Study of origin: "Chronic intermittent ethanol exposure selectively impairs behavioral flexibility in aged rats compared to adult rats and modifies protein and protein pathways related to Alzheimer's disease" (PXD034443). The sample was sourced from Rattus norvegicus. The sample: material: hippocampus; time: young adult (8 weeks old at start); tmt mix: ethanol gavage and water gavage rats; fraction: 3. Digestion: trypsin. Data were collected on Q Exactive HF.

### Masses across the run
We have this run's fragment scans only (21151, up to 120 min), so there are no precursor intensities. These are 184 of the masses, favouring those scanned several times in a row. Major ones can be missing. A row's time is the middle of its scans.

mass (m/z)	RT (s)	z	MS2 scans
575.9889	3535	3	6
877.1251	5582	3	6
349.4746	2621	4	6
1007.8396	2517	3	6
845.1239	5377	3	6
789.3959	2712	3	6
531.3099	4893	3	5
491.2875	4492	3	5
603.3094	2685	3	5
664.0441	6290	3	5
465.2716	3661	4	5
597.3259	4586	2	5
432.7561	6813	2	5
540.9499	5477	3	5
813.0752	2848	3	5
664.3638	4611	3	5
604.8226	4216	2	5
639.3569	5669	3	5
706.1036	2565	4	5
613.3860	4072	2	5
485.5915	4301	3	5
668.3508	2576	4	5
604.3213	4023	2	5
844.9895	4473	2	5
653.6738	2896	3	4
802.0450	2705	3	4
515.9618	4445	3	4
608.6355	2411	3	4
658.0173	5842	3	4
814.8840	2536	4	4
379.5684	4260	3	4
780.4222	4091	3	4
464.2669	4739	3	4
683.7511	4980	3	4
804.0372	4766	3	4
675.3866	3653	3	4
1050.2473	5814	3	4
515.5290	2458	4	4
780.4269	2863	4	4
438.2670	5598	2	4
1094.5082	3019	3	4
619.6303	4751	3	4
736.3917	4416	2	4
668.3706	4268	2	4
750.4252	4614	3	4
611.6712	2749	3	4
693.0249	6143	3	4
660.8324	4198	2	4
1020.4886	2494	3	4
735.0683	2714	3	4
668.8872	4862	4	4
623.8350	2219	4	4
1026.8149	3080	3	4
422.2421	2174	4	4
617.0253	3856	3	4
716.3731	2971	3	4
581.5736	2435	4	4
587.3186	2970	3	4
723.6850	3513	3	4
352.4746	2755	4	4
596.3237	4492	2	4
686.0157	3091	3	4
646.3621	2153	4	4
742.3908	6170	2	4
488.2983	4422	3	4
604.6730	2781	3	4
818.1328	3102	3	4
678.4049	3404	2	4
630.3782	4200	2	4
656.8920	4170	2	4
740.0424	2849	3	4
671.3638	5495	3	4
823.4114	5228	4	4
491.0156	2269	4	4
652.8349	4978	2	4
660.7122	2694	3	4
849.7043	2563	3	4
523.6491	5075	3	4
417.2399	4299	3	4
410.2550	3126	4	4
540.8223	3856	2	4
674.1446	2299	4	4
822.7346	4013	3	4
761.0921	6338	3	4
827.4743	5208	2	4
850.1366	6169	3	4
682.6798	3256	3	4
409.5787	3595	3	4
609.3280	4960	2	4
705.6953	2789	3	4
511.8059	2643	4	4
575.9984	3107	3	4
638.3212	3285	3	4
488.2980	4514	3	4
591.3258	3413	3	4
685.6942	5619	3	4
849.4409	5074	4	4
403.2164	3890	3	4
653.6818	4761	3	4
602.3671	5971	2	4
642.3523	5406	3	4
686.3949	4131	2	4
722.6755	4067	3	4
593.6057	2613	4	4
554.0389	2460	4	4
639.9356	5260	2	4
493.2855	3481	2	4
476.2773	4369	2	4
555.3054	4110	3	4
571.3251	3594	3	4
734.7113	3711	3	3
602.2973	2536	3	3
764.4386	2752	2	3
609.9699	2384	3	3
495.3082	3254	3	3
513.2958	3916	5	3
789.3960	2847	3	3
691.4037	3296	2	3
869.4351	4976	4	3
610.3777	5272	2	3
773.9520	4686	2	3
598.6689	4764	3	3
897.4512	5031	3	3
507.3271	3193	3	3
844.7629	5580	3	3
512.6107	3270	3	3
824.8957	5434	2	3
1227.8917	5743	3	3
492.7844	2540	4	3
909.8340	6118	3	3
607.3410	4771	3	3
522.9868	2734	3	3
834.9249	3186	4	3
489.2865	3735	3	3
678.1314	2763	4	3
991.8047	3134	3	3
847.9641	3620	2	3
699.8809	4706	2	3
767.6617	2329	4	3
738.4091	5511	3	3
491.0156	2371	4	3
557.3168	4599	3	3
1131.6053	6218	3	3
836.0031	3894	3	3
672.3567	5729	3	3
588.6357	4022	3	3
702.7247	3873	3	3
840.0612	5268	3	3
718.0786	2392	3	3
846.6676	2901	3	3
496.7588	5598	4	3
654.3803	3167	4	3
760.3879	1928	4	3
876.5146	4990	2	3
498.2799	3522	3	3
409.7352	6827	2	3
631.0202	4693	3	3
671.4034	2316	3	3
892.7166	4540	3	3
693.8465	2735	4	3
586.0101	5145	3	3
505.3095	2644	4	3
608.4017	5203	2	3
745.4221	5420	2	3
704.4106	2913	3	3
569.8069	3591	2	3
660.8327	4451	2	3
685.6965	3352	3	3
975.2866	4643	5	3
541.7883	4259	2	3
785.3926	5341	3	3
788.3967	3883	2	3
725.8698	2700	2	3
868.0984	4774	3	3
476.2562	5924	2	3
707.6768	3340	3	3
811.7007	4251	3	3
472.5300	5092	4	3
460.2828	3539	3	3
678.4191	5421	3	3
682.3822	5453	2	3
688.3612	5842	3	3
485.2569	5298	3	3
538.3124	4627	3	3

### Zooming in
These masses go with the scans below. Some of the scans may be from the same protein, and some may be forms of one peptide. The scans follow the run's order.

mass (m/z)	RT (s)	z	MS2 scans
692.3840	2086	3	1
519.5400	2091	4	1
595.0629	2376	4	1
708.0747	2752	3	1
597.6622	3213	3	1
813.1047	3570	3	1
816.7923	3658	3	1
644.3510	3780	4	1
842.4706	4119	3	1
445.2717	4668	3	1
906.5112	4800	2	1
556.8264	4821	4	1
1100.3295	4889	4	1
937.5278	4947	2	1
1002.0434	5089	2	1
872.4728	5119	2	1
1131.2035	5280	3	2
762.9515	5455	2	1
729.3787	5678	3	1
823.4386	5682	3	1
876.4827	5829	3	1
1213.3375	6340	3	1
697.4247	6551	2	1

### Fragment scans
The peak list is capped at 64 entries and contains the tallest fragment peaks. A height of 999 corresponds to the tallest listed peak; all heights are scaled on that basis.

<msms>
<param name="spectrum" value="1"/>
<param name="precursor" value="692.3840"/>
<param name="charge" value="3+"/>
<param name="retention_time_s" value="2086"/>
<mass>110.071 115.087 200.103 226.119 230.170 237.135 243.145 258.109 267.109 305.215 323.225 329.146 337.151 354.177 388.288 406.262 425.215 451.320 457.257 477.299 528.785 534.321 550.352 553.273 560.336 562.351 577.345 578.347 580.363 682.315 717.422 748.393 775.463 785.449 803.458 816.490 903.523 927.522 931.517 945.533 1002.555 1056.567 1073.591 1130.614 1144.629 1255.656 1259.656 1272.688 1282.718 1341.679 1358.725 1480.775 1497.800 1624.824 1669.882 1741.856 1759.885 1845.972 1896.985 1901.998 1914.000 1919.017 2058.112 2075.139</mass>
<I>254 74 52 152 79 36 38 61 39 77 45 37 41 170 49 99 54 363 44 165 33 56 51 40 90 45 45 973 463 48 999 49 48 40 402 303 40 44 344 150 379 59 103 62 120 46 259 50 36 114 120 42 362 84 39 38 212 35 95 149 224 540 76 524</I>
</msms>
Putative peptide: (+304.21)-TATPQQAQEVHEK(+304.21) (confidence 0.99)
Protein: Triosephosphate isomerase (Tpi1, P48500)
What each peak is: 110.071 [imm(H)]; 200.103 [internal-QA]; 226.119 [internal-PQ]; 237.135 [internal-VH]; 258.109 [internal-QE]; 267.109 [internal-HE]; 305.215 [whole tag]; 329.146 [internal-AQE]; 354.177 [internal-PQQ]; 406.262 [b1]; 425.215 [internal-PQQA]; 451.320 [y1]; 477.299 [b2]; 528.785 [y6-NH3++]; 550.352 [a3]; 553.273 [internal-PQQAQ]; 560.336 [b3-H2O]; 562.351 [y2-H2O]; 578.347 [b3]; 580.363 [y2]; 682.315 [internal-PQQAQE]; 717.422 [y3]; 748.393 [b11++]; 775.463 [a5]; 785.449 [b5-H2O]; 803.458 [b5]; 816.490 [y4]; 903.523 [a6]; 927.522 [y5-H2O]; 931.517 [b6]; 945.533 [y5]; 1002.555 [b7]; 1056.567 [y6-NH3]; 1073.591 [y6]; 1130.614 [b8]; 1144.629 [y7]; 1255.656 [y8-NH3]; 1259.656 [b9]; 1272.688 [y8]; 1358.725 [b10]; 1480.775 [y10-NH3]; 1497.800 [y10]; 1624.824 [b12]; 1669.882 [y12]; 2075.139 [parent]

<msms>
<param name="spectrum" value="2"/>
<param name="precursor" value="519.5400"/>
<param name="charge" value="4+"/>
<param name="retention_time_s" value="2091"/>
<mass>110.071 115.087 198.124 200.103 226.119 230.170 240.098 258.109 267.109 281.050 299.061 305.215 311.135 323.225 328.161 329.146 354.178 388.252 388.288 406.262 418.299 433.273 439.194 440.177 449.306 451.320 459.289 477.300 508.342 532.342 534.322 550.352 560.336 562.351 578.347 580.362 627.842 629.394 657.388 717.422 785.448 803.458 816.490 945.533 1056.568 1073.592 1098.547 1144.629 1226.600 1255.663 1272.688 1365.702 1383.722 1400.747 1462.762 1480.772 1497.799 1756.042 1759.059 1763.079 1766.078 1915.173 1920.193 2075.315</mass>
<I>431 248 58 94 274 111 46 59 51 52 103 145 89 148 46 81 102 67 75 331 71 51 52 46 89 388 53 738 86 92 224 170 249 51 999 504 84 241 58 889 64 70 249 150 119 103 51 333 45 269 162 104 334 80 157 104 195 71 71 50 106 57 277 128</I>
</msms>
The same neutral mass as scan 1, at another charge and at about the same time. The peaks in common include scan 1's y2, y3, y4, y5, y6, y7, y8 and y10.
Putative peptide: (+304.21)-TATPQQAQEVHEK(+304.21) (confidence 0.99)
Protein: Triosephosphate isomerase (Tpi1, P48500)
What each peak is: 110.071 [imm(H)]; 198.124 [internal-PQ-CO]; 200.103 [internal-QA]; 226.119 [internal-PQ]; 240.098 [internal-QE-H2O]; 258.109 [internal-QE]; 267.109 [internal-HE]; 305.215 [whole tag]; 311.135 [internal-AQE-H2O]; 328.161 [internal-QQA]; 329.146 [internal-AQE]; 354.178 [internal-PQQ]; 406.262 [b1]; 449.306 [a2]; 451.320 [y1]; 459.289 [b2-H2O]; 477.300 [b2]; 550.352 [a3]; 560.336 [b3-H2O]; 562.351 [y2-H2O]; 578.347 [b3]; 580.362 [y2]; 627.842 [y8-H2O++]; 657.388 [b4-H2O]; 717.422 [y3]; 785.448 [b5-H2O]; 803.458 [b5]; 816.490 [y4]; 945.533 [y5]; 1056.568 [y6-NH3]; 1073.592 [y6]; 1144.629 [y7]; 1255.663 [y8-NH3]; 1272.688 [y8]; 1383.722 [y9-NH3]; 1400.747 [y9]; 1480.772 [y10-NH3]; 1497.799 [y10]

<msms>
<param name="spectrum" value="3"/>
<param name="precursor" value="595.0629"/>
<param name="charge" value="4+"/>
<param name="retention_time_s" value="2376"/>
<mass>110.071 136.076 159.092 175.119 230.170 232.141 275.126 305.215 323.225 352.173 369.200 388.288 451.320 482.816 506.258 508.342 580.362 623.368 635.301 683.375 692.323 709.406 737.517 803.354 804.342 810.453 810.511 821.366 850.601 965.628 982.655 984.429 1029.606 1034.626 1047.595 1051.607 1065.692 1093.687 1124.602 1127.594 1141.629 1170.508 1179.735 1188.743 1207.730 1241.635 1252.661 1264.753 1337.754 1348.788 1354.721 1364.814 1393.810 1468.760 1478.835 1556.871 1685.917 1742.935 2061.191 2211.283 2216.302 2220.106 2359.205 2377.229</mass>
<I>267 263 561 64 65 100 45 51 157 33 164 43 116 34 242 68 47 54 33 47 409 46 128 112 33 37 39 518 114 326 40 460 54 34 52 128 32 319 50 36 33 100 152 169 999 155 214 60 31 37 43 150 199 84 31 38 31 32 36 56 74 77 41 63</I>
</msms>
Putative peptide: (+304.21)-K(+304.21)IDQNWYEGEHHGR (confidence 0.99)
Protein: Sorbin and SH3 domain-containing protein 2 (Sorbs2, O35413)
What each peak is: 110.071 [imm(H)]; 136.076 [imm(Y)]; 159.092 [imm(W)]; 175.119 [y1]; 232.141 [y2]; 275.126 [internal-HH]; 305.215 [whole tag]; 352.173 [y3-NH3]; 369.200 [y3]; 506.258 [y4]; 635.301 [y5]; 692.323 [y6]; 737.517 [b1]; 803.354 [y7-H2O]; 804.342 [y7-NH3]; 821.366 [y7]; 850.601 [b2]; 965.628 [b3]; 984.429 [y8]; 1065.692 [a4]; 1093.687 [b4]; 1170.508 [y9]; 1179.735 [a5]; 1207.730 [b5]; 1393.810 [b6]; 1556.871 [b7]; 1685.917 [b8]; 1742.935 [b9]; 2377.229 [parent]
Likely interfering peptide: (+304.21)-HHATYVNNLNVTEEK(+304.21) (4+, m/z 595.07): 451.320 [y1]; 580.362 [y2]; 709.406 [y3]; 810.453 [y4]; 1127.594 [b7]; 1241.635 [b8]; 1354.721 [b9]; 1468.760 [b10]

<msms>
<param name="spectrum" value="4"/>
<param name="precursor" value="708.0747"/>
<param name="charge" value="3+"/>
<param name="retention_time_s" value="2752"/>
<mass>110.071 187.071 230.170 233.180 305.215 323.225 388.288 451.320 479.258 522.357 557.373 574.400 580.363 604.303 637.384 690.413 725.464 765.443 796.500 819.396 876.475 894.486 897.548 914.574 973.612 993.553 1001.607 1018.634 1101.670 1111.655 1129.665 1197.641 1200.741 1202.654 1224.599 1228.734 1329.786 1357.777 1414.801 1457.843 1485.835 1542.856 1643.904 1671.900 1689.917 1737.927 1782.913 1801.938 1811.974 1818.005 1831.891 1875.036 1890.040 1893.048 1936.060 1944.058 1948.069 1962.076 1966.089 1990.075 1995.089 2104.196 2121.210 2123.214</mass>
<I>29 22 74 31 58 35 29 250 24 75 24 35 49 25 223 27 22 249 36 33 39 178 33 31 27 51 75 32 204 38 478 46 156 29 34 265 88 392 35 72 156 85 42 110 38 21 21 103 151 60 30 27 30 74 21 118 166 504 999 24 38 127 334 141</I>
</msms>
Putative peptide: (+304.21)-LRPAATSQVEGAGEK(+304.21) (confidence 0.99)
Protein: Zinc finger protein 512 (Zfp512, A0A8I6A0X6)
What each peak is: 187.071 [internal-EG]; 305.215 [whole tag]; 451.320 [y1]; 557.373 [b2-NH3]; 574.400 [b2]; 580.363 [y2]; 637.384 [y3]; 690.413 [y4-H2O]; 725.464 [b4-NH3]; 765.443 [y5]; 796.500 [b5-NH3]; 876.475 [y6-H2O]; 894.486 [y6]; 897.548 [b6-NH3]; 914.574 [b6]; 973.612 [a7]; 993.553 [y7]; 1001.607 [b7]; 1101.670 [a8]; 1111.655 [b8-H2O]; 1129.665 [b8]; 1200.741 [a9]; 1228.734 [b9]; 1329.786 [a10]; 1357.777 [b10]; 1414.801 [b11]; 1457.843 [a12]; 1485.835 [b12]; 1542.856 [b13]; 1643.904 [a14]; 1671.900 [b14]

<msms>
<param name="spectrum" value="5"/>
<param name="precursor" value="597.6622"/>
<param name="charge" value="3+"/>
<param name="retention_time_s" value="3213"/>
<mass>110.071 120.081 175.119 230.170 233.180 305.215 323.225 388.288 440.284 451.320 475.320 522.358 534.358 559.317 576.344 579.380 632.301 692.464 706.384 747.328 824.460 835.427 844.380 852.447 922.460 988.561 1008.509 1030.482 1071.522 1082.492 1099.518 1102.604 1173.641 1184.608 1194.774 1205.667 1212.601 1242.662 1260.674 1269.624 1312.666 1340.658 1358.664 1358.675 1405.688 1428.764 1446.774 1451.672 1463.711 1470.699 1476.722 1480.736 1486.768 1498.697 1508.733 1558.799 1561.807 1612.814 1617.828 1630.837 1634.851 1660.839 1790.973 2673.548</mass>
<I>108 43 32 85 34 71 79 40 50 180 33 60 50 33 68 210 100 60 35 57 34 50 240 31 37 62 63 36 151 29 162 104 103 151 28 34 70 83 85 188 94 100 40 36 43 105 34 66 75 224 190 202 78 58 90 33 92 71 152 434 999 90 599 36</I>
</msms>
Putative peptide: (+304.21)-RDFESC(+57.02)LGAK(+304.21) (confidence 0.99)
Protein: Aconitase 1 (Aco1, A0A8I5ZLC2)
What each peak is: 120.081 [imm(F)]; 305.215 [whole tag]; 451.320 [y1]; 522.358 [y2]; 559.317 [b2-NH3]; 576.344 [b2]; 579.380 [y3]; 692.464 [y4]; 706.384 [b3-NH3]; 824.460 [a4]; 835.427 [b4-NH3]; 852.447 [b4]; 922.460 [b5-NH3]; 1071.522 [a6]; 1082.492 [b6-NH3]; 1099.518 [b6]; 1184.608 [a7]; 1212.601 [b7]; 1269.624 [b8]; 1312.666 [y9-H2O]; 1340.658 [b9]; 1790.973 [parent]

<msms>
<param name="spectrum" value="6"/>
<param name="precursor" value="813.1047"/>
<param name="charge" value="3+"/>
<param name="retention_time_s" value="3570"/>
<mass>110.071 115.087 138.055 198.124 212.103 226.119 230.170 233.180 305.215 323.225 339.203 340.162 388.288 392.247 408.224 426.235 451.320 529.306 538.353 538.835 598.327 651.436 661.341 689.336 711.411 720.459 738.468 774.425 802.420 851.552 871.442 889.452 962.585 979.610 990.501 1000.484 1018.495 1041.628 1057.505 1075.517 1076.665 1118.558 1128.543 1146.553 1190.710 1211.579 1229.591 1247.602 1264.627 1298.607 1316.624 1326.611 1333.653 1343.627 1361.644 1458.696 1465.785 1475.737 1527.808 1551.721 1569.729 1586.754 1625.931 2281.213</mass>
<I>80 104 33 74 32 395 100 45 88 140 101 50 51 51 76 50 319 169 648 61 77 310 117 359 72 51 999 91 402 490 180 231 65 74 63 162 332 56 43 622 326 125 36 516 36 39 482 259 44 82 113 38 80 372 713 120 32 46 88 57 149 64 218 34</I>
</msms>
Putative peptide: (+304.21)-SHC(+57.02)LSEGATNPQISLSK(+304.21) (confidence 0.99)
Protein: TIAM Rac1 associated GEF 1 (Tiam1, A0ABK0LCY7)
What each peak is: 110.071 [imm(H)]; 198.124 [internal-PQ-CO]; 212.103 [internal-NP]; 226.119 [internal-PQ]; 305.215 [whole tag]; 339.203 [internal-PQI]; 340.162 [internal-NPQ]; 392.247 [b1]; 426.235 [internal-PQIS]; 451.320 [y1]; 529.306 [b2]; 538.353 [y2]; 538.835 [y7++]; 651.436 [y3]; 661.341 [a3]; 689.336 [b3]; 720.459 [y4-H2O]; 738.468 [y4]; 774.425 [a4]; 802.420 [b4]; 851.552 [y5]; 871.442 [b5-H2O]; 889.452 [b5]; 962.585 [y6-NH3]; 979.610 [y6]; 990.501 [a6]; 1000.484 [b6-H2O]; 1018.495 [b6]; 1057.505 [b7-H2O]; 1075.517 [b7]; 1076.665 [y7]; 1118.558 [a8]; 1128.543 [b8-H2O]; 1146.553 [b8]; 1190.710 [y8]; 1229.591 [b9-H2O]; 1247.602 [b9]; 1333.653 [a10]; 1343.627 [b10-H2O]; 1361.644 [b10]; 1458.696 [b11]; 1569.729 [b12-NH3]; 1586.754 [b12]

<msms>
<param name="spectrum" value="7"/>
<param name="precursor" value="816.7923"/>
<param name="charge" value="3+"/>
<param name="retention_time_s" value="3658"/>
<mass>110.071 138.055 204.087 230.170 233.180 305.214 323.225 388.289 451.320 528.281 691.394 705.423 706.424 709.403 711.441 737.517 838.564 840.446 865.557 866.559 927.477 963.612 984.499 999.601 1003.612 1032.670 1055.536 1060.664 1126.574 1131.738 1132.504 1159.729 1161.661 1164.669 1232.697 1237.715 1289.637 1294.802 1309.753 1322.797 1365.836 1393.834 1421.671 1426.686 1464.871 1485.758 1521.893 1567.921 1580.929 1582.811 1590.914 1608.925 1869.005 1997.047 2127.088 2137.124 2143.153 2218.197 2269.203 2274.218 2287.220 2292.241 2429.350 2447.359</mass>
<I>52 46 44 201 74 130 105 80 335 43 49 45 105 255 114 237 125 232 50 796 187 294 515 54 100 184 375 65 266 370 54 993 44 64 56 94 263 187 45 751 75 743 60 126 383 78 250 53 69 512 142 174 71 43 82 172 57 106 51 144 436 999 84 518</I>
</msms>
Putative peptide: (+304.21)-K(+304.21)EPPVYAAGSMEEK(+304.21) (confidence 0.99)
Protein: Zinc finger protein 512 (Zfp512, A0A8I6A0X6)
What each peak is: 305.214 [whole tag]; 451.320 [y1]; 528.281 [internal-PPVYA]; 691.394 [y3-H2O]; 709.403 [y3]; 737.517 [b1]; 838.564 [a2]; 840.446 [y4]; 866.559 [b2]; 927.477 [y5]; 963.612 [b3]; 984.499 [y6]; 1032.670 [a4]; 1055.536 [y7]; 1060.664 [b4]; 1126.574 [y8]; 1131.738 [a5]; 1159.729 [b5]; 1289.637 [y9]; 1294.802 [a6]; 1322.797 [b6]; 1365.836 [a7]; 1393.834 [b7]; 1464.871 [b8]; 1485.758 [y11]; 1521.893 [b9]; 1580.929 [a10]; 1582.811 [y12]; 1590.914 [b10-H2O]; 1608.925 [b10]; 1869.005 [b12]

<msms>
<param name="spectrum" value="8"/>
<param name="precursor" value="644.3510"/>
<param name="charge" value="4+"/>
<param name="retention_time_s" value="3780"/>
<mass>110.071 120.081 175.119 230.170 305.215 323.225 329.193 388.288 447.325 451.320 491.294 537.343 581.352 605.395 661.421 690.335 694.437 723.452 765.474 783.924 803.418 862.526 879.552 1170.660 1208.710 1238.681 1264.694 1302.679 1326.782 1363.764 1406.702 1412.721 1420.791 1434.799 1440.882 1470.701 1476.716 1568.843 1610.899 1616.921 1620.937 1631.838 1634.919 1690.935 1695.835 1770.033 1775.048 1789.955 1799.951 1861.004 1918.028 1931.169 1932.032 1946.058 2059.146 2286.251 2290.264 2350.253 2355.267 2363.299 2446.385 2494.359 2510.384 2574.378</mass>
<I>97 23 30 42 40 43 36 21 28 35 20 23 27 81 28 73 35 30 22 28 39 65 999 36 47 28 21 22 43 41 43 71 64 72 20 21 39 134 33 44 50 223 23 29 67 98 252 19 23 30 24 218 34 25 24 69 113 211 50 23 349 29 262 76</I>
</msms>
Putative peptide: (+304.21)-M(+15.99)IM(+15.99)ATNRPDTLDPALLRPGR (confidence 0.90)
Protein: 26S proteasome regulatory subunit 10B (Psmc6, A6KDZ6)
What each peak is: 175.119 [y1]; 305.215 [whole tag]; 329.193 [y3]; 537.343 [a2]; 581.352 [y5-NH3]; 694.437 [y6-NH3]; 765.474 [y7-NH3]; 862.526 [y8-NH3]; 879.552 [y8]; 1208.710 [y11]; 1302.679 [b9-CH4SO]; 1420.791 [y13]; 1631.838 [b12-CH4SO]; 1690.935 [y15]; 1695.835 [b12]; 1946.058 [y18-CH4SO]; 2059.146 [y19-CH4SO]; 2574.378 [parent]

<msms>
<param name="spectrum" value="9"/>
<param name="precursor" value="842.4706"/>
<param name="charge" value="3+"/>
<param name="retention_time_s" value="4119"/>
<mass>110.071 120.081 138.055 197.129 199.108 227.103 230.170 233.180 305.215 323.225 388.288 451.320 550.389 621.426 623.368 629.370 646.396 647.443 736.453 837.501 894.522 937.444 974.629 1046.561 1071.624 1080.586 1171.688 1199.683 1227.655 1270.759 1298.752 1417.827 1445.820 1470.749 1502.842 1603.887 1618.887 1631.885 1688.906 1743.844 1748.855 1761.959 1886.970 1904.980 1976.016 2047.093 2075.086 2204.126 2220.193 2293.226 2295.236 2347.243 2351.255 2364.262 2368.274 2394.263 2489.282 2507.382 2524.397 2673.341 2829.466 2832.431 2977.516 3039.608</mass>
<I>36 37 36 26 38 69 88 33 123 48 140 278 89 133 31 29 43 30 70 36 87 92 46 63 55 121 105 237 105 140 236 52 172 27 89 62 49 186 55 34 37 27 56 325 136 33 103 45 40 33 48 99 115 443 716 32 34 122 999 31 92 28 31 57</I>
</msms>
Putative peptide: (+304.21)-QGRPTINQVFGEGTDAVK(+304.21) (confidence 0.99)
Protein: TIAM Rac1 associated GEF 1 (Tiam1, A0ABK0LCY7)
What each peak is: 120.081 [imm(F)]; 305.215 [whole tag]; 451.320 [y1]; 550.389 [y2]; 621.426 [y3]; 629.370 [b3-NH3]; 646.396 [b3]; 736.453 [y4]; 837.501 [y5]; 894.522 [y6]; 1071.624 [b7]; 1080.586 [y8]; 1171.688 [a8]; 1199.683 [b8]; 1227.655 [y9]; 1270.759 [a9]; 1298.752 [b9]; 1417.827 [a10]; 1445.820 [b10]; 1502.842 [b11]; 1603.887 [a12]; 1631.885 [b12]; 1688.906 [b13]; 1886.970 [b15-H2O]; 1904.980 [b15]; 1976.016 [b16]; 2047.093 [a17]; 2075.086 [b17]

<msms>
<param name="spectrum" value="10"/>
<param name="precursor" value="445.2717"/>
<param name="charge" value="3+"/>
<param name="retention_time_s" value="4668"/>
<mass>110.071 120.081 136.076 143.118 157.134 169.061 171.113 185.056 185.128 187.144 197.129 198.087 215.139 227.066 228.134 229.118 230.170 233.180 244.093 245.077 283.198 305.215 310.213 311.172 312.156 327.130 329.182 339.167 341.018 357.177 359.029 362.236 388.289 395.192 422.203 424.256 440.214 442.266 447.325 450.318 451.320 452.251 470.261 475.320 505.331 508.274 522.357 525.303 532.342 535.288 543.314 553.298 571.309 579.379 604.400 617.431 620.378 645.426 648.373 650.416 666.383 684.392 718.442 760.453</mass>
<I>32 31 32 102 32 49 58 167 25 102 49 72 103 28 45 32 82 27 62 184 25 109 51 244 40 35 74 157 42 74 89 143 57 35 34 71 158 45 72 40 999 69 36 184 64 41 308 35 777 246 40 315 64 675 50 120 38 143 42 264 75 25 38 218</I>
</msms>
Putative peptide: EGGLLTLAGAK(+304.21) (confidence 0.99)
Protein: Dihydropteridine reductase (Qdpr, P11348)
What each peak is: 143.118 [internal-GL-CO]; 157.134 [internal-LA-CO]; 169.061 [b2-H2O]; 171.113 [internal-GL]; 185.128 [internal-LA]; 187.144 [internal-LT-CO]; 197.129 [internal-LT-H2O]; 215.139 [internal-LT]; 228.134 [internal-GGL]; 244.093 [b3]; 305.215 [whole tag]; 329.182 [a4]; 339.167 [b4-H2O]; 357.177 [b4]; 442.266 [a5]; 451.320 [y1]; 452.251 [b5-H2O]; 470.261 [b5]; 505.331 [y2-NH3]; 522.357 [y2]; 543.314 [a6]; 553.298 [b6-H2O]; 571.309 [b6]; 579.379 [y3]; 650.416 [y4]; 666.383 [b7-H2O]; 684.392 [b7]

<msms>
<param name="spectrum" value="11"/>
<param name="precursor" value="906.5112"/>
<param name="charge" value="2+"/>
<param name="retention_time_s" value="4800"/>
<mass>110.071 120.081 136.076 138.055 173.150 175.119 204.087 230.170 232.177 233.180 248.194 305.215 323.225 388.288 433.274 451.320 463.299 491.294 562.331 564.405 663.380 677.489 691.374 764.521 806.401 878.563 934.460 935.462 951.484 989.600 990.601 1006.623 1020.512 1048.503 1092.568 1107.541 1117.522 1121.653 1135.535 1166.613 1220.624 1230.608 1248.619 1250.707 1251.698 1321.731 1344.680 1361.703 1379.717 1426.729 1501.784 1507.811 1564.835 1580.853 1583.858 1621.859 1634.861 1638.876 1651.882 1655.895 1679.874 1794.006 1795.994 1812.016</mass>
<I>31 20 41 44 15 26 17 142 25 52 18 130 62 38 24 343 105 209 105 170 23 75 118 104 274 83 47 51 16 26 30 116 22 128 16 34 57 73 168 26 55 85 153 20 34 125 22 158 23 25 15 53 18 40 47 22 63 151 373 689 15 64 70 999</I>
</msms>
Putative peptide: (+304.21)-WAEDQNSLLK(+304.21) (confidence 0.99)
Protein: E3 SUMO-protein ligase RanBP2 (Ranbp2, A0A8I5YC36)
What each peak is: 305.215 [whole tag]; 451.320 [y1]; 463.299 [a1]; 491.294 [b1]; 562.331 [b2]; 564.405 [y2]; 663.380 [a3]; 677.489 [y3]; 691.374 [b3]; 764.521 [y4]; 806.401 [b4]; 878.563 [y5]; 934.460 [b5]; 935.462 [b5 isotope]; 989.600 [y6-NH3]; 990.601 [y6-NH3 isotope]; 1006.623 [y6]; 1020.512 [a6]; 1048.503 [b6]; 1107.541 [a7]; 1117.522 [b7-H2O]; 1121.653 [y7]; 1135.535 [b7]; 1220.624 [a8]; 1230.608 [b8-H2O]; 1248.619 [b8]; 1321.731 [y9]; 1344.680 [b9-NH3]; 1361.703 [b9]; 1812.016 [parent]

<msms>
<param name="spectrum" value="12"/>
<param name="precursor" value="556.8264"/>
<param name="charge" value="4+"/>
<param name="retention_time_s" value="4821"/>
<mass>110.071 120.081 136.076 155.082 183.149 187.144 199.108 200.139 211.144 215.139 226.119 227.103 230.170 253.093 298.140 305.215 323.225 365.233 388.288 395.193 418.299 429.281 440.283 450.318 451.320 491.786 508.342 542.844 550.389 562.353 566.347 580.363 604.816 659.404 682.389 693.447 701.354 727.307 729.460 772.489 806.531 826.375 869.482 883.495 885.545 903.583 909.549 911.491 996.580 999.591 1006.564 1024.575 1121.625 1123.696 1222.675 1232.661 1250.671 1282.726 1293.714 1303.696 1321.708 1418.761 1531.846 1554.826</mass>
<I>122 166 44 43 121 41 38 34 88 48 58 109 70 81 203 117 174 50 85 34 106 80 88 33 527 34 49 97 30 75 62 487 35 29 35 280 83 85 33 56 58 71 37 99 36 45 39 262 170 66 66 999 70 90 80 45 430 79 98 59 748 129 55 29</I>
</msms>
Putative peptide: (+304.21)-DHGSPLLPEAPLLEK(+304.21) (confidence 0.99)
Protein: Receptor-type tyrosine-protein phosphatase N2 (Ptprn2, Q63475)
What each peak is: 110.071 [imm(H)]; 183.149 [internal-PL-CO]; 199.108 [internal-PE-CO]; 211.144 [internal-PL]; 227.103 [internal-PE]; 298.140 [internal-PEA]; 305.215 [whole tag]; 395.193 [internal-PEAP]; 451.320 [y1]; 562.353 [y2-H2O]; 580.363 [y2]; 693.447 [y3]; 701.354 [b4]; 806.531 [y4]; 883.495 [a6]; 903.583 [y5]; 911.491 [b6]; 996.580 [a7]; 1006.564 [b7-H2O]; 1024.575 [b7]; 1121.625 [b8]; 1222.675 [a9]; 1232.661 [b9-H2O]; 1250.671 [b9]; 1293.714 [a10]; 1303.696 [b10-H2O]; 1321.708 [b10]; 1418.761 [b11]; 1531.846 [b12]

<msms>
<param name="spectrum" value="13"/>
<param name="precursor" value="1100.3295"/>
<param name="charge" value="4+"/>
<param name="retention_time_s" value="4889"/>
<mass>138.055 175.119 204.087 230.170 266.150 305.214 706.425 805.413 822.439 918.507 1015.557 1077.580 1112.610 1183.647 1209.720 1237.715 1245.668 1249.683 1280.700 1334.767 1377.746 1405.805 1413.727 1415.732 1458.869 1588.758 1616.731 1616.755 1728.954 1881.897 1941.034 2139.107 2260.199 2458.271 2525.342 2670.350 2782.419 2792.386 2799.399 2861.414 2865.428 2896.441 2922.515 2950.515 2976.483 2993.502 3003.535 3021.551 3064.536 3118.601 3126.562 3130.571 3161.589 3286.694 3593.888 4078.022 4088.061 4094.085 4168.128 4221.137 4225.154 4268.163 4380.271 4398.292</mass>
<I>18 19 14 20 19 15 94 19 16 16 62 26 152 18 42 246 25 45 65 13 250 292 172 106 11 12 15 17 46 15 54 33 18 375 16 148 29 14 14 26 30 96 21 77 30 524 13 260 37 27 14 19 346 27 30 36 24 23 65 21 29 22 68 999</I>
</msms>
Putative peptide: (+304.21)-GGGGGGGTK(+304.21)PAPPEPDYRPPAPC(+57.02)PAAPPAPPPDILAAYR (confidence 0.99)
Protein: Src homology 2 domain containing F (Shf, F1M4K0)
What each peak is: 175.119 [y1]; 266.150 [internal-PAP]; 305.214 [whole tag]; 706.425 [y6]; 805.413 [b8]; 918.507 [y8]; 1015.557 [y9]; 1112.610 [y10]; 1183.647 [y11]; 1209.720 [a9]; 1237.715 [b9]; 1280.700 [y12]; 1334.767 [b10]; 1377.746 [y13]; 1405.805 [b11]; 1728.954 [b14]; 1941.034 [b16]; 2139.107 [y21]; 2260.199 [b18]; 2458.271 [y23]; 2525.342 [b21]; 2670.350 [y25]; 2782.419 [b23]; 2799.399 [y26]; 2896.441 [y27]; 2922.515 [a25]; 2950.515 [b25]; 2976.483 [y28-NH3]; 2993.502 [y28]; 3003.535 [b26-H2O]; 3021.551 [b26]; 3064.536 [y29]; 3118.601 [b27]; 3161.589 [y30]; 3286.694 [b29]; 3593.888 [y31]; 4398.292 [parent]

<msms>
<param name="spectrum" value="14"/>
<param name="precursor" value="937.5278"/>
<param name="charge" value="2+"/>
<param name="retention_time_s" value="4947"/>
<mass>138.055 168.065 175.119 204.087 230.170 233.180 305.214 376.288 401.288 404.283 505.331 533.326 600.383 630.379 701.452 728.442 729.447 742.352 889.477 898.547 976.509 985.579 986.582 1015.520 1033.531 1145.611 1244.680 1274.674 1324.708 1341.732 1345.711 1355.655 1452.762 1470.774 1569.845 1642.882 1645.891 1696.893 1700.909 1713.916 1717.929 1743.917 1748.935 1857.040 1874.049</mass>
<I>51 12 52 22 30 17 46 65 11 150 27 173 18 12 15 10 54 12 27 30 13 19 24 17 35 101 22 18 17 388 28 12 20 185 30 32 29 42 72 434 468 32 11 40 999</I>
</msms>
Putative peptide: (+304.21)-VEPVC(+57.02)SGLQAQILR (confidence 0.99)
Protein: MICOS complex subunit Mic25 (Chchd6, D4A7N1)
What each peak is: 175.119 [y1]; 305.214 [whole tag]; 376.288 [a1]; 401.288 [y3]; 404.283 [b1]; 505.331 [a2]; 533.326 [b2]; 600.383 [y5]; 630.379 [b3]; 701.452 [a4]; 728.442 [y6]; 729.447 [b4]; 889.477 [b5]; 898.547 [y8]; 976.509 [b6]; 985.579 [y9]; 1015.520 [b7-H2O]; 1033.531 [b7]; 1145.611 [y10]; 1244.680 [y11]; 1274.674 [b9]; 1324.708 [y12-NH3]; 1341.732 [y12]; 1345.711 [b10]; 1452.762 [y13-H2O]; 1470.774 [y13]; 1874.049 [parent]

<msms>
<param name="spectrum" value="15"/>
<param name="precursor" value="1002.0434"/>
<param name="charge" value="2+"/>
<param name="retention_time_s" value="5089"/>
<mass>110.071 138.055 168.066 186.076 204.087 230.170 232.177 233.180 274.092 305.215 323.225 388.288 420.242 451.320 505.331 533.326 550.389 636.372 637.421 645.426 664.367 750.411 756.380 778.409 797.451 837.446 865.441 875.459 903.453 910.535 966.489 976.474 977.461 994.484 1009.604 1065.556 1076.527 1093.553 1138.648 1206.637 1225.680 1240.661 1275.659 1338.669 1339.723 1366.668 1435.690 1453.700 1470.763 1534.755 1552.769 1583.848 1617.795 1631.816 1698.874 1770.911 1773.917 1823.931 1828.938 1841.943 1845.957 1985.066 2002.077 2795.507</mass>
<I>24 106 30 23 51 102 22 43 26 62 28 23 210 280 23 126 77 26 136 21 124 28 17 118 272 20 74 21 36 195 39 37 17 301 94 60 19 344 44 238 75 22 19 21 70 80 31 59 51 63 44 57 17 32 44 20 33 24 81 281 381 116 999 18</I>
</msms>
Putative peptide: (+304.21)-DLMNSEVIC(+57.02)SVK(+304.21) (confidence 0.99)
Protein: Sorbin and SH3 domain-containing protein 2 (Sorbs2, O35413)
What each peak is: 305.215 [whole tag]; 420.242 [b1]; 451.320 [y1]; 505.331 [a2]; 533.326 [b2]; 550.389 [y2]; 636.372 [a3]; 637.421 [y3]; 664.367 [b3]; 750.411 [a4]; 778.409 [b4]; 797.451 [y4]; 837.446 [a5]; 865.441 [b5]; 910.535 [y5]; 966.489 [a6]; 976.474 [b6-H2O]; 977.461 [b6-NH3]; 994.484 [b6]; 1009.604 [y6]; 1065.556 [a7]; 1076.527 [b7-NH3]; 1093.553 [b7]; 1138.648 [y7]; 1206.637 [b8]; 1225.680 [y8]; 1338.669 [a9]; 1339.723 [y9]; 1366.668 [b9]; 1435.690 [b10-H2O]; 1453.700 [b10]; 1470.763 [y10]; 1534.755 [b11-H2O]; 1552.769 [b11]; 1583.848 [y11]

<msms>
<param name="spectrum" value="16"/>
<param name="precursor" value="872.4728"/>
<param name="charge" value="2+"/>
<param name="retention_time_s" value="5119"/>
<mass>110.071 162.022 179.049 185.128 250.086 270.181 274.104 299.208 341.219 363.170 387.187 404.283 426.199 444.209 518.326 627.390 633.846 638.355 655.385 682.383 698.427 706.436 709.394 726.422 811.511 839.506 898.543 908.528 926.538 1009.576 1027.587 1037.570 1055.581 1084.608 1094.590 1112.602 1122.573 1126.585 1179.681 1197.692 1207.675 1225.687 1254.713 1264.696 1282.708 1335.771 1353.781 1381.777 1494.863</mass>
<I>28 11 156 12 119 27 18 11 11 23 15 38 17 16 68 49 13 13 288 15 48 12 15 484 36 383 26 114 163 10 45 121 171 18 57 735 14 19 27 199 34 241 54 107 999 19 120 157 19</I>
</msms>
Putative peptide: (+304.21)-VNHALSEGLGVIAC(+57.02) (confidence 0.99)
Protein: Triosephosphate isomerase (Tpi1, P48500)
What each peak is: 110.071 [imm(H)]; 179.049 [y1]; 185.128 [internal-AL]; 250.086 [y2]; 270.181 [internal-LGV]; 274.104 [internal-SEG]; 341.219 [internal-GVIA]; 363.170 [y3]; 387.187 [internal-LSEG]; 404.283 [b1]; 518.326 [b2]; 627.390 [a3]; 638.355 [b3-NH3]; 655.385 [b3]; 682.383 [b11-H2O++]; 698.427 [a4]; 709.394 [b4-NH3]; 726.422 [b4]; 811.511 [a5]; 839.506 [b5]; 898.543 [a6]; 908.528 [b6-H2O]; 926.538 [b6]; 1027.587 [a7]; 1037.570 [b7-H2O]; 1055.581 [b7]; 1084.608 [a8]; 1094.590 [b8-H2O]; 1112.602 [b8]; 1197.692 [a9]; 1207.675 [b9-H2O]; 1225.687 [b9]; 1254.713 [a10]; 1264.696 [b10-H2O]; 1282.708 [b10]; 1353.781 [a11]; 1381.777 [b11]; 1494.863 [b12]

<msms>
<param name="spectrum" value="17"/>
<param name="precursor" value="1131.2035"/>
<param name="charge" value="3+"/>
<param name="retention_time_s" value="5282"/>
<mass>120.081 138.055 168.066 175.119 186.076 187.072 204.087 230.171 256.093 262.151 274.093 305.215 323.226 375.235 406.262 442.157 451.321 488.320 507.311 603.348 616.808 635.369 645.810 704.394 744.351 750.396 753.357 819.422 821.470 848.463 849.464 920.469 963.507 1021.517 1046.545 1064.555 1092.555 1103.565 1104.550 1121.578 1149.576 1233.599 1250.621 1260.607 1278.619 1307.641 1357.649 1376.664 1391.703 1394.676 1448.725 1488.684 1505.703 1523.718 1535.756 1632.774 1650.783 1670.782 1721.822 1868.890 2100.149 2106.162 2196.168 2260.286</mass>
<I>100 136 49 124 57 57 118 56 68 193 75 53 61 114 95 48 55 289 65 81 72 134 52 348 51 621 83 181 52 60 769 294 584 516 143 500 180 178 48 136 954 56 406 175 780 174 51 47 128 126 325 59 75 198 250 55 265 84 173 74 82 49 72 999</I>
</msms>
Putative peptide: (+304.21)-TTQDVNTGEGSEFADSGIEGATTDTDLLSR (confidence 0.99)
Protein: TIAM Rac1 associated GEF 1 (Tiam1, A0ABK0LCY7)
What each peak is: 120.081 [imm(F)]; 175.119 [y1]; 187.072 [internal-GE]; 262.151 [y2]; 305.215 [whole tag]; 375.235 [y3]; 406.262 [b1]; 488.320 [y4]; 507.311 [b2]; 603.348 [y5]; 635.369 [b3]; 704.394 [y6]; 750.396 [b4]; 819.422 [y7]; 821.470 [a5]; 849.464 [b5]; 920.469 [y8]; 963.507 [b6]; 1021.517 [y9]; 1046.545 [b7-H2O]; 1064.555 [b7]; 1092.555 [y10]; 1103.565 [b8-H2O]; 1104.550 [b8-NH3]; 1121.578 [b8]; 1149.576 [y11]; 1233.599 [b9-NH3]; 1250.621 [b9]; 1260.607 [y12-H2O]; 1278.619 [y12]; 1307.641 [b10]; 1376.664 [b11-H2O]; 1391.703 [y13]; 1394.676 [b11]; 1448.725 [y14]; 1505.703 [b12-H2O]; 1523.718 [b12]; 1535.756 [y15]; 1632.774 [y16-H2O]; 1650.783 [y16]; 1670.782 [b13]; 1721.822 [y17]; 1868.890 [y18]

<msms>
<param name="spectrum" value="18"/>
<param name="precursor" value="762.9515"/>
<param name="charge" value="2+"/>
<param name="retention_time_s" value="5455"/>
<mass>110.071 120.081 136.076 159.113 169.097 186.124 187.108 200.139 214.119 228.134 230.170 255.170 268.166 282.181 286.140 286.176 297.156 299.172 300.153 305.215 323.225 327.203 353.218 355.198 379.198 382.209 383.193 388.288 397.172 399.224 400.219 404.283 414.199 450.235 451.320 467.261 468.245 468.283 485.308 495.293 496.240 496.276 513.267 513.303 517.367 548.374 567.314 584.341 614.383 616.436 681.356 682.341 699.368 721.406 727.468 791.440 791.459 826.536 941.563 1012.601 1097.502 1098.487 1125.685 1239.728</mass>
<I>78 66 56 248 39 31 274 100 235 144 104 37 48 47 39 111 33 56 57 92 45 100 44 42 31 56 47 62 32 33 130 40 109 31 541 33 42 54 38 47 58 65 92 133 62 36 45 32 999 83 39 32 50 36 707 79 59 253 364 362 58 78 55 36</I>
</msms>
Putative peptide: SVVNLADVIYK(+304.21) (confidence 0.99)
Protein: ADAM metallopeptidase domain 11 (Adam11, D4A6U1)
What each peak is: 136.076 [imm(Y)]; 159.113 [a2]; 169.097 [b2-H2O]; 186.124 [internal-VN-CO]; 187.108 [b2]; 200.139 [internal-NL-CO]; 214.119 [internal-VN]; 228.134 [internal-NL]; 268.166 [b3-H2O]; 286.140 [internal-ADV]; 286.176 [b3]; 299.172 [internal-NLA]; 300.153 [internal-LAD]; 305.215 [whole tag]; 327.203 [internal-VNL]; 382.209 [b4-H2O]; 383.193 [b4-NH3]; 399.224 [internal-LADV]; 400.219 [b4]; 414.199 [internal-NLAD]; 451.320 [y1]; 485.308 [a5]; 495.293 [b5-H2O]; 496.276 [b5-NH3]; 513.303 [b5]; 567.314 [b6-NH3]; 584.341 [b6]; 614.383 [y2]; 681.356 [b7-H2O]; 682.341 [b7-NH3]; 699.368 [b7]; 727.468 [y3]; 826.536 [y4]; 941.563 [y5]; 1012.601 [y6]; 1125.685 [y7]; 1239.728 [y8]

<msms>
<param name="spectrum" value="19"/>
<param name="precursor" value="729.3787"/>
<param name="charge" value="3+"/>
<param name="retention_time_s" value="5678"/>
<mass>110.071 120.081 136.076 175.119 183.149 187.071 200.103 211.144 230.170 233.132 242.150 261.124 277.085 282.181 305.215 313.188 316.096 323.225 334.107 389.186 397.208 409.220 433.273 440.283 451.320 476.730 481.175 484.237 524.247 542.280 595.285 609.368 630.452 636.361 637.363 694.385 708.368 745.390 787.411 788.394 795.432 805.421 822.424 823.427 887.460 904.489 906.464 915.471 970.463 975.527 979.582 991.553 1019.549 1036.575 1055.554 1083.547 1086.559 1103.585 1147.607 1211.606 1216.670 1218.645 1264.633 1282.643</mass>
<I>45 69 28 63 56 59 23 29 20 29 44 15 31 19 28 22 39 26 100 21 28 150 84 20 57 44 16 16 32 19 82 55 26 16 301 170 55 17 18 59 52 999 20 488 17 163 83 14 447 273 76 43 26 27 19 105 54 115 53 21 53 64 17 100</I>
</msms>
Putative peptide: (+304.21)-QGFGEM(+15.99)LQAVPLADSFR (confidence 0.99)
Protein: DNA repair nuclease/redox regulator APEX1 (Apex1, P43138)
What each peak is: 120.081 [imm(F)]; 175.119 [y1]; 183.149 [internal-PL-CO]; 187.071 [internal-GE]; 200.103 [internal-QA]; 211.144 [internal-PL]; 242.150 [internal-LQ]; 277.085 [internal-EM(+15.99)]; 282.181 [internal-PLA]; 305.215 [whole tag]; 313.188 [internal-LQA]; 316.096 [internal-GEM(+15.99)-H2O]; 334.107 [internal-GEM(+15.99)]; 389.186 [internal-M(+15.99)LQ]; 397.208 [internal-PLAD]; 409.220 [y3]; 433.273 [b1]; 481.175 [internal-FGEM(+15.99)]; 484.237 [internal-PLADS]; 524.247 [y4]; 595.285 [y5]; 609.368 [a3]; 637.363 [b3]; 694.385 [b4]; 708.368 [y6]; 787.411 [y7-H2O]; 788.394 [y7-NH3]; 795.432 [a5]; 805.421 [y7]; 823.427 [b5]; 887.460 [y8-NH3]; 904.489 [y8]; 906.464 [b6-CH4SO]; 970.463 [b6]; 975.527 [y9]; 1019.549 [b7-CH4SO]; 1055.554 [a7]; 1083.547 [b7]; 1086.559 [y10-NH3]; 1103.585 [y10]; 1147.607 [b8-CH4SO]; 1211.606 [b8]; 1216.670 [y11]; 1218.645 [b9-CH4SO]; 1264.633 [b9-H2O]; 1282.643 [b9]

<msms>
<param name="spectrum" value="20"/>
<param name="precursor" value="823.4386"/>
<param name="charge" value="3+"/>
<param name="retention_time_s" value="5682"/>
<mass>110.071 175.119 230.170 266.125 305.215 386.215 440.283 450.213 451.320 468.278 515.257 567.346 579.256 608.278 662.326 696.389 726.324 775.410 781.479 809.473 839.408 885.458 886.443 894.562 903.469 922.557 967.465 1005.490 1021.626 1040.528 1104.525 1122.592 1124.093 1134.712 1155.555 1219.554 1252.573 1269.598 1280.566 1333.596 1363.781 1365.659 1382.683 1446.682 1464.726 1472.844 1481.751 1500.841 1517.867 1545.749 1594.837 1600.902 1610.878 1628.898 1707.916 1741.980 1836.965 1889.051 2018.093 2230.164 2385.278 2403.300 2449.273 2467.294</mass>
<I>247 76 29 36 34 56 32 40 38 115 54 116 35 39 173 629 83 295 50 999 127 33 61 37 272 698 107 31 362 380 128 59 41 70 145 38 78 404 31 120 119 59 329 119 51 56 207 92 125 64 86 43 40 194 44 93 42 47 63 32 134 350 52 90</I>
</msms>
Putative peptide: (+304.21)-YVELIVINDHQLFEQM(+15.99)R isolated at M+1 (confidence 0.99)
Protein: ADAM metallopeptidase domain 11 (Adam11, D4A6U1)
What each peak is: 110.071 [imm(H)]; 175.119 [y1]; 266.125 [internal-HQ]; 305.215 [whole tag]; 386.215 [y3-CH4SO]; 440.283 [a1]; 450.213 [y3]; 468.278 [b1]; 515.257 [y4-CH4SO]; 567.346 [b2]; 579.256 [y4]; 662.326 [y5-CH4SO]; 696.389 [b3]; 726.324 [y5]; 775.410 [y6-CH4SO]; 781.479 [a4]; 809.473 [b4]; 839.408 [y6]; 894.562 [a5]; 903.469 [y7-CH4SO]; 922.557 [b5]; 967.465 [y7]; 1021.626 [b6]; 1040.528 [y8-CH4SO]; 1104.525 [y8]; 1134.712 [b7]; 1155.555 [y9-CH4SO]; 1219.554 [y9]; 1269.598 [y10-CH4SO]; 1333.596 [y10]; 1363.781 [b9]; 1382.683 [y11-CH4SO]; 1446.682 [y11]; 1472.844 [a10]; 1481.751 [y12-CH4SO]; 1500.841 [b10]; 1545.749 [y12]; 1594.837 [y13-CH4SO]; 1600.902 [a11]; 1610.878 [b11-H2O]; 1628.898 [b11]; 1707.916 [y14-CH4SO]; 1741.980 [b12]; 1836.965 [y15-CH4SO]; 1889.051 [b13]; 2018.093 [b14]; 2467.294 [parent]

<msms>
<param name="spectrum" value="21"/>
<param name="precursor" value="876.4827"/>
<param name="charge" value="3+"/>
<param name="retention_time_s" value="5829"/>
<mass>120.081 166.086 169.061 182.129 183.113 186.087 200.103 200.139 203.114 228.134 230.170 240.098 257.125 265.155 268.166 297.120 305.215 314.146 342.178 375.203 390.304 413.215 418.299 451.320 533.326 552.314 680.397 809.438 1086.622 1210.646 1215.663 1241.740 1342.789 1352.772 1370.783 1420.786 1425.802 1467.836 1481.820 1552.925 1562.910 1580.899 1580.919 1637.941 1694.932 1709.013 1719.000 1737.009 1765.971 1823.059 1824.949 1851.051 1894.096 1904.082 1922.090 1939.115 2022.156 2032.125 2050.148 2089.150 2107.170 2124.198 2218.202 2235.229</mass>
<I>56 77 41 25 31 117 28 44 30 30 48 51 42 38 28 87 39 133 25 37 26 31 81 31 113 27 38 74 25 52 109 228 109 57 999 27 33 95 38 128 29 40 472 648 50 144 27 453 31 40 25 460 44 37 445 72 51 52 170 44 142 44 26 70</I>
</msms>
Putative peptide: (+304.21)-IDFEK(+304.21)EPLGVNAQGQQVF (confidence 0.99)
Protein: Aconitase 1 (Aco1, A0A8I5ZLC2)
What each peak is: 120.081 [imm(F)]; 166.086 [y1]; 186.087 [internal-NA]; 200.103 [internal-AQ]; 200.139 [internal-QV-CO]; 228.134 [internal-QV]; 257.125 [internal-QQ]; 265.155 [y2]; 268.166 [internal-PLG]; 305.215 [whole tag]; 314.146 [internal-NAQ]; 342.178 [internal-GVNA]; 375.203 [y3-H2O]; 390.304 [a1]; 413.215 [internal-VNAQ]; 418.299 [b1]; 533.326 [b2]; 552.314 [internal-PLGVNA]; 680.397 [b3]; 809.438 [b4]; 1241.740 [b5]; 1342.789 [a6]; 1352.772 [b6-H2O]; 1370.783 [b6]; 1467.836 [b7]; 1552.925 [a8]; 1562.910 [b8-H2O]; 1580.919 [b8]; 1637.941 [b9]; 1709.013 [a10]; 1719.000 [b10-H2O]; 1737.009 [b10]; 1823.059 [a11]; 1851.051 [b11]; 1894.096 [a12]; 1904.082 [b12-H2O]; 1922.090 [b12]; 2022.156 [a13]; 2032.125 [b13-H2O]; 2050.148 [b13]; 2089.150 [b14-H2O]; 2107.170 [b14]; 2218.202 [b15-NH3]; 2235.229 [b15]

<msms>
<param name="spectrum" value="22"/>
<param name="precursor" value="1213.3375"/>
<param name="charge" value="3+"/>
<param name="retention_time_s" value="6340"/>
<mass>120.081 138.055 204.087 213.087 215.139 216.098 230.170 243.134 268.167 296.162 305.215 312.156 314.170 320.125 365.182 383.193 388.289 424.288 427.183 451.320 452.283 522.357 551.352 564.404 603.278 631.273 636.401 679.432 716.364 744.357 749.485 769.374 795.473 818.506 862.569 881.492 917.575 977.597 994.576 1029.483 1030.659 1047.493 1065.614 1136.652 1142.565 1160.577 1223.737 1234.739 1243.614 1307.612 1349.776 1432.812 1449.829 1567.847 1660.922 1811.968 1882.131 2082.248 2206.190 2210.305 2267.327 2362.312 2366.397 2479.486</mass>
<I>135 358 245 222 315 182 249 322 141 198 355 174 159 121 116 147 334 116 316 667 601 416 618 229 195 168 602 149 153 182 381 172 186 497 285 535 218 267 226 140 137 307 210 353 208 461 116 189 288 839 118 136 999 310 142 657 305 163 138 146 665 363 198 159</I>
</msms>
Putative peptide: ELASQPDVDGFLVGGASLK(+304.21)PEFVDIINAK(+304.21) (confidence 0.99)
Protein: Triosephosphate isomerase (Tpi1, P48500)
What each peak is: 120.081 [imm(F)]; 215.139 [a2]; 216.098 [internal-GAS]; 243.134 [b2]; 296.162 [b3-H2O]; 305.215 [whole tag]; 312.156 [internal-PDV]; 314.170 [b3]; 320.125 [internal-DGF]; 383.193 [b4-H2O]; 427.183 [internal-PDVD]; 451.320 [y1]; 522.357 [y2]; 631.273 [internal-PDVDGF]; 636.401 [y3]; 749.485 [y4]; 862.569 [y5]; 977.597 [y6]; 1223.737 [y8]; 1432.812 [y10-NH3]; 1449.829 [y10]; 1882.131 [y11]; 2082.248 [y13]; 2210.305 [y15]; 2267.327 [y16]; 2366.397 [y17]; 2479.486 [y18]

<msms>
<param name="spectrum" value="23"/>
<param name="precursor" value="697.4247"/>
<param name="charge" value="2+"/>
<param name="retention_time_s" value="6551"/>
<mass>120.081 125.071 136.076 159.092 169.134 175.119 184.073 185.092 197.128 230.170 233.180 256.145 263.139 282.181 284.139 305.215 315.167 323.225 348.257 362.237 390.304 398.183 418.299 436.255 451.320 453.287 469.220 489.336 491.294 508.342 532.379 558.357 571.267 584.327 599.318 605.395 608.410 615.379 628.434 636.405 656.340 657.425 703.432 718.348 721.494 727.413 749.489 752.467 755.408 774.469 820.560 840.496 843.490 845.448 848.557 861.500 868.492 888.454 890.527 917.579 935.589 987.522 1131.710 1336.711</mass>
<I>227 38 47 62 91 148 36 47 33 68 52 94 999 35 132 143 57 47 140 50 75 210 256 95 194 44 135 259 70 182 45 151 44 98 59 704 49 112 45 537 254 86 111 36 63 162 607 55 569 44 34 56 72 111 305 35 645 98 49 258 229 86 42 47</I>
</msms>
Putative peptide: (+304.21)-LAFLVSPVPF (confidence 0.99)
Protein: Sorbin and SH3 domain-containing protein 2 (Sorbs2, O35413)
What each peak is: 120.081 [imm(F)]; 263.139 [y2]; 305.215 [whole tag]; 390.304 [a1]; 418.299 [b1]; 489.336 [b2]; 608.410 [a3]; 636.405 [b3]; 721.494 [a4]; 749.489 [b4]; 820.560 [a5]; 848.557 [b5]; 917.579 [b6-H2O]; 935.589 [b6]; 1131.710 [b8]

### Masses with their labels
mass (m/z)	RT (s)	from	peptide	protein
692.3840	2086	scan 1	(+304.21)-TATPQQAQEVHEK(+304.21)	Tpi1
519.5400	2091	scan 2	(+304.21)-TATPQQAQEVHEK(+304.21)	Tpi1
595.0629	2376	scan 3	(+304.21)-K(+304.21)IDQNWYEGEHHGR	Sorbs2
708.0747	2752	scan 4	(+304.21)-LRPAATSQVEGAGEK(+304.21)	Zfp512
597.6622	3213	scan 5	(+304.21)-RDFESC(+57.02)LGAK(+304.21)	Aco1
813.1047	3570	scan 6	(+304.21)-SHC(+57.02)LSEGATNPQISLSK(+304.21)	Tiam1
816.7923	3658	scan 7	(+304.21)-K(+304.21)EPPVYAAGSMEEK(+304.21)	Zfp512
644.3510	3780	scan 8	(+304.21)-M(+15.99)IM(+15.99)ATNRPDTLDPALLRPGR	Psmc6
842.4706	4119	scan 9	(+304.21)-QGRPTINQVFGEGTDAVK(+304.21)	Tiam1
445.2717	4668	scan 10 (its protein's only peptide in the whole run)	EGGLLTLAGAK(+304.21)	Qdpr (rests on one peptide)
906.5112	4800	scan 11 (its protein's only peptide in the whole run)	(+304.21)-WAEDQNSLLK(+304.21)	Ranbp2 (rests on one peptide)
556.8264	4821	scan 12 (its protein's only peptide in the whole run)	(+304.21)-DHGSPLLPEAPLLEK(+304.21)	Ptprn2 (rests on one peptide)
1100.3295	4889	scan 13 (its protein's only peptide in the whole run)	(+304.21)-GGGGGGGTK(+304.21)PAPPEPDYRPPAPC(+57.02)PAAPPAPPPDILAAYR	Shf (rests on one peptide)
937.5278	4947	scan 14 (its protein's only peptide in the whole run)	(+304.21)-VEPVC(+57.02)SGLQAQILR	Chchd6 (rests on one peptide)
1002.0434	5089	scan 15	(+304.21)-DLMNSEVIC(+57.02)SVK(+304.21)	Sorbs2
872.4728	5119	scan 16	(+304.21)-VNHALSEGLGVIAC(+57.02)	Tpi1
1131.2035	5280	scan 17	(+304.21)-TTQDVNTGEGSEFADSGIEGATTDTDLLSR	Tiam1
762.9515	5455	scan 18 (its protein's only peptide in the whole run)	SVVNLADVIYK(+304.21)	Adam11 (rests on one peptide)
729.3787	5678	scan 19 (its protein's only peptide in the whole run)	(+304.21)-QGFGEM(+15.99)LQAVPLADSFR	Apex1 (rests on one peptide)
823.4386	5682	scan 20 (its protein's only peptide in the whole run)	(+304.21)-YVELIVINDHQLFEQM(+15.99)R isolated at M+1	Adam11 (rests on one peptide)
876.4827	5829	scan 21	(+304.21)-IDFEK(+304.21)EPLGVNAQGQQVF	Aco1
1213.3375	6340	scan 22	ELASQPDVDGFLVGGASLK(+304.21)PEFVDIINAK(+304.21)	Tpi1
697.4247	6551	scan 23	(+304.21)-LAFLVSPVPF	Sorbs2

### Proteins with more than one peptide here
- Scans 1, 2, 16 and 22: 3 peptides of Triosephosphate isomerase (Tpi1, P48500). These scans cover residues 114-127, 176-188 and 220-248 of its 249 residues.
- Scans 3, 15 and 23: 3 peptides of Sorbin and SH3 domain-containing protein 2 (Sorbs2, O35413). These scans cover residues 558-569, 791-800 and 991-1004 of its 1196 residues.
- Scans 4 and 7: 2 peptides of Zinc finger protein 512 (Zfp512, A0A8I6A0X6). These scans cover residues 83-97 and 148-161 of its 562 residues.
- Scans 5 and 21: 2 peptides of Aconitase 1 (Aco1, A0A8I5ZLC2). These scans cover residues 387-396 and 568-585 of its 889 residues.
- Scans 6, 9 and 17: 3 peptides of TIAM Rac1 associated GEF 1 (Tiam1, A0ABK0LCY7). These scans cover residues 312-328, 337-366 and 725-742 of its 1609 residues.
- Scans 18 and 20: 2 peptides of ADAM metallopeptidase domain 11 (Adam11, D4A6U1). These scans cover residues 205-221 and 233-243 of its 794 residues.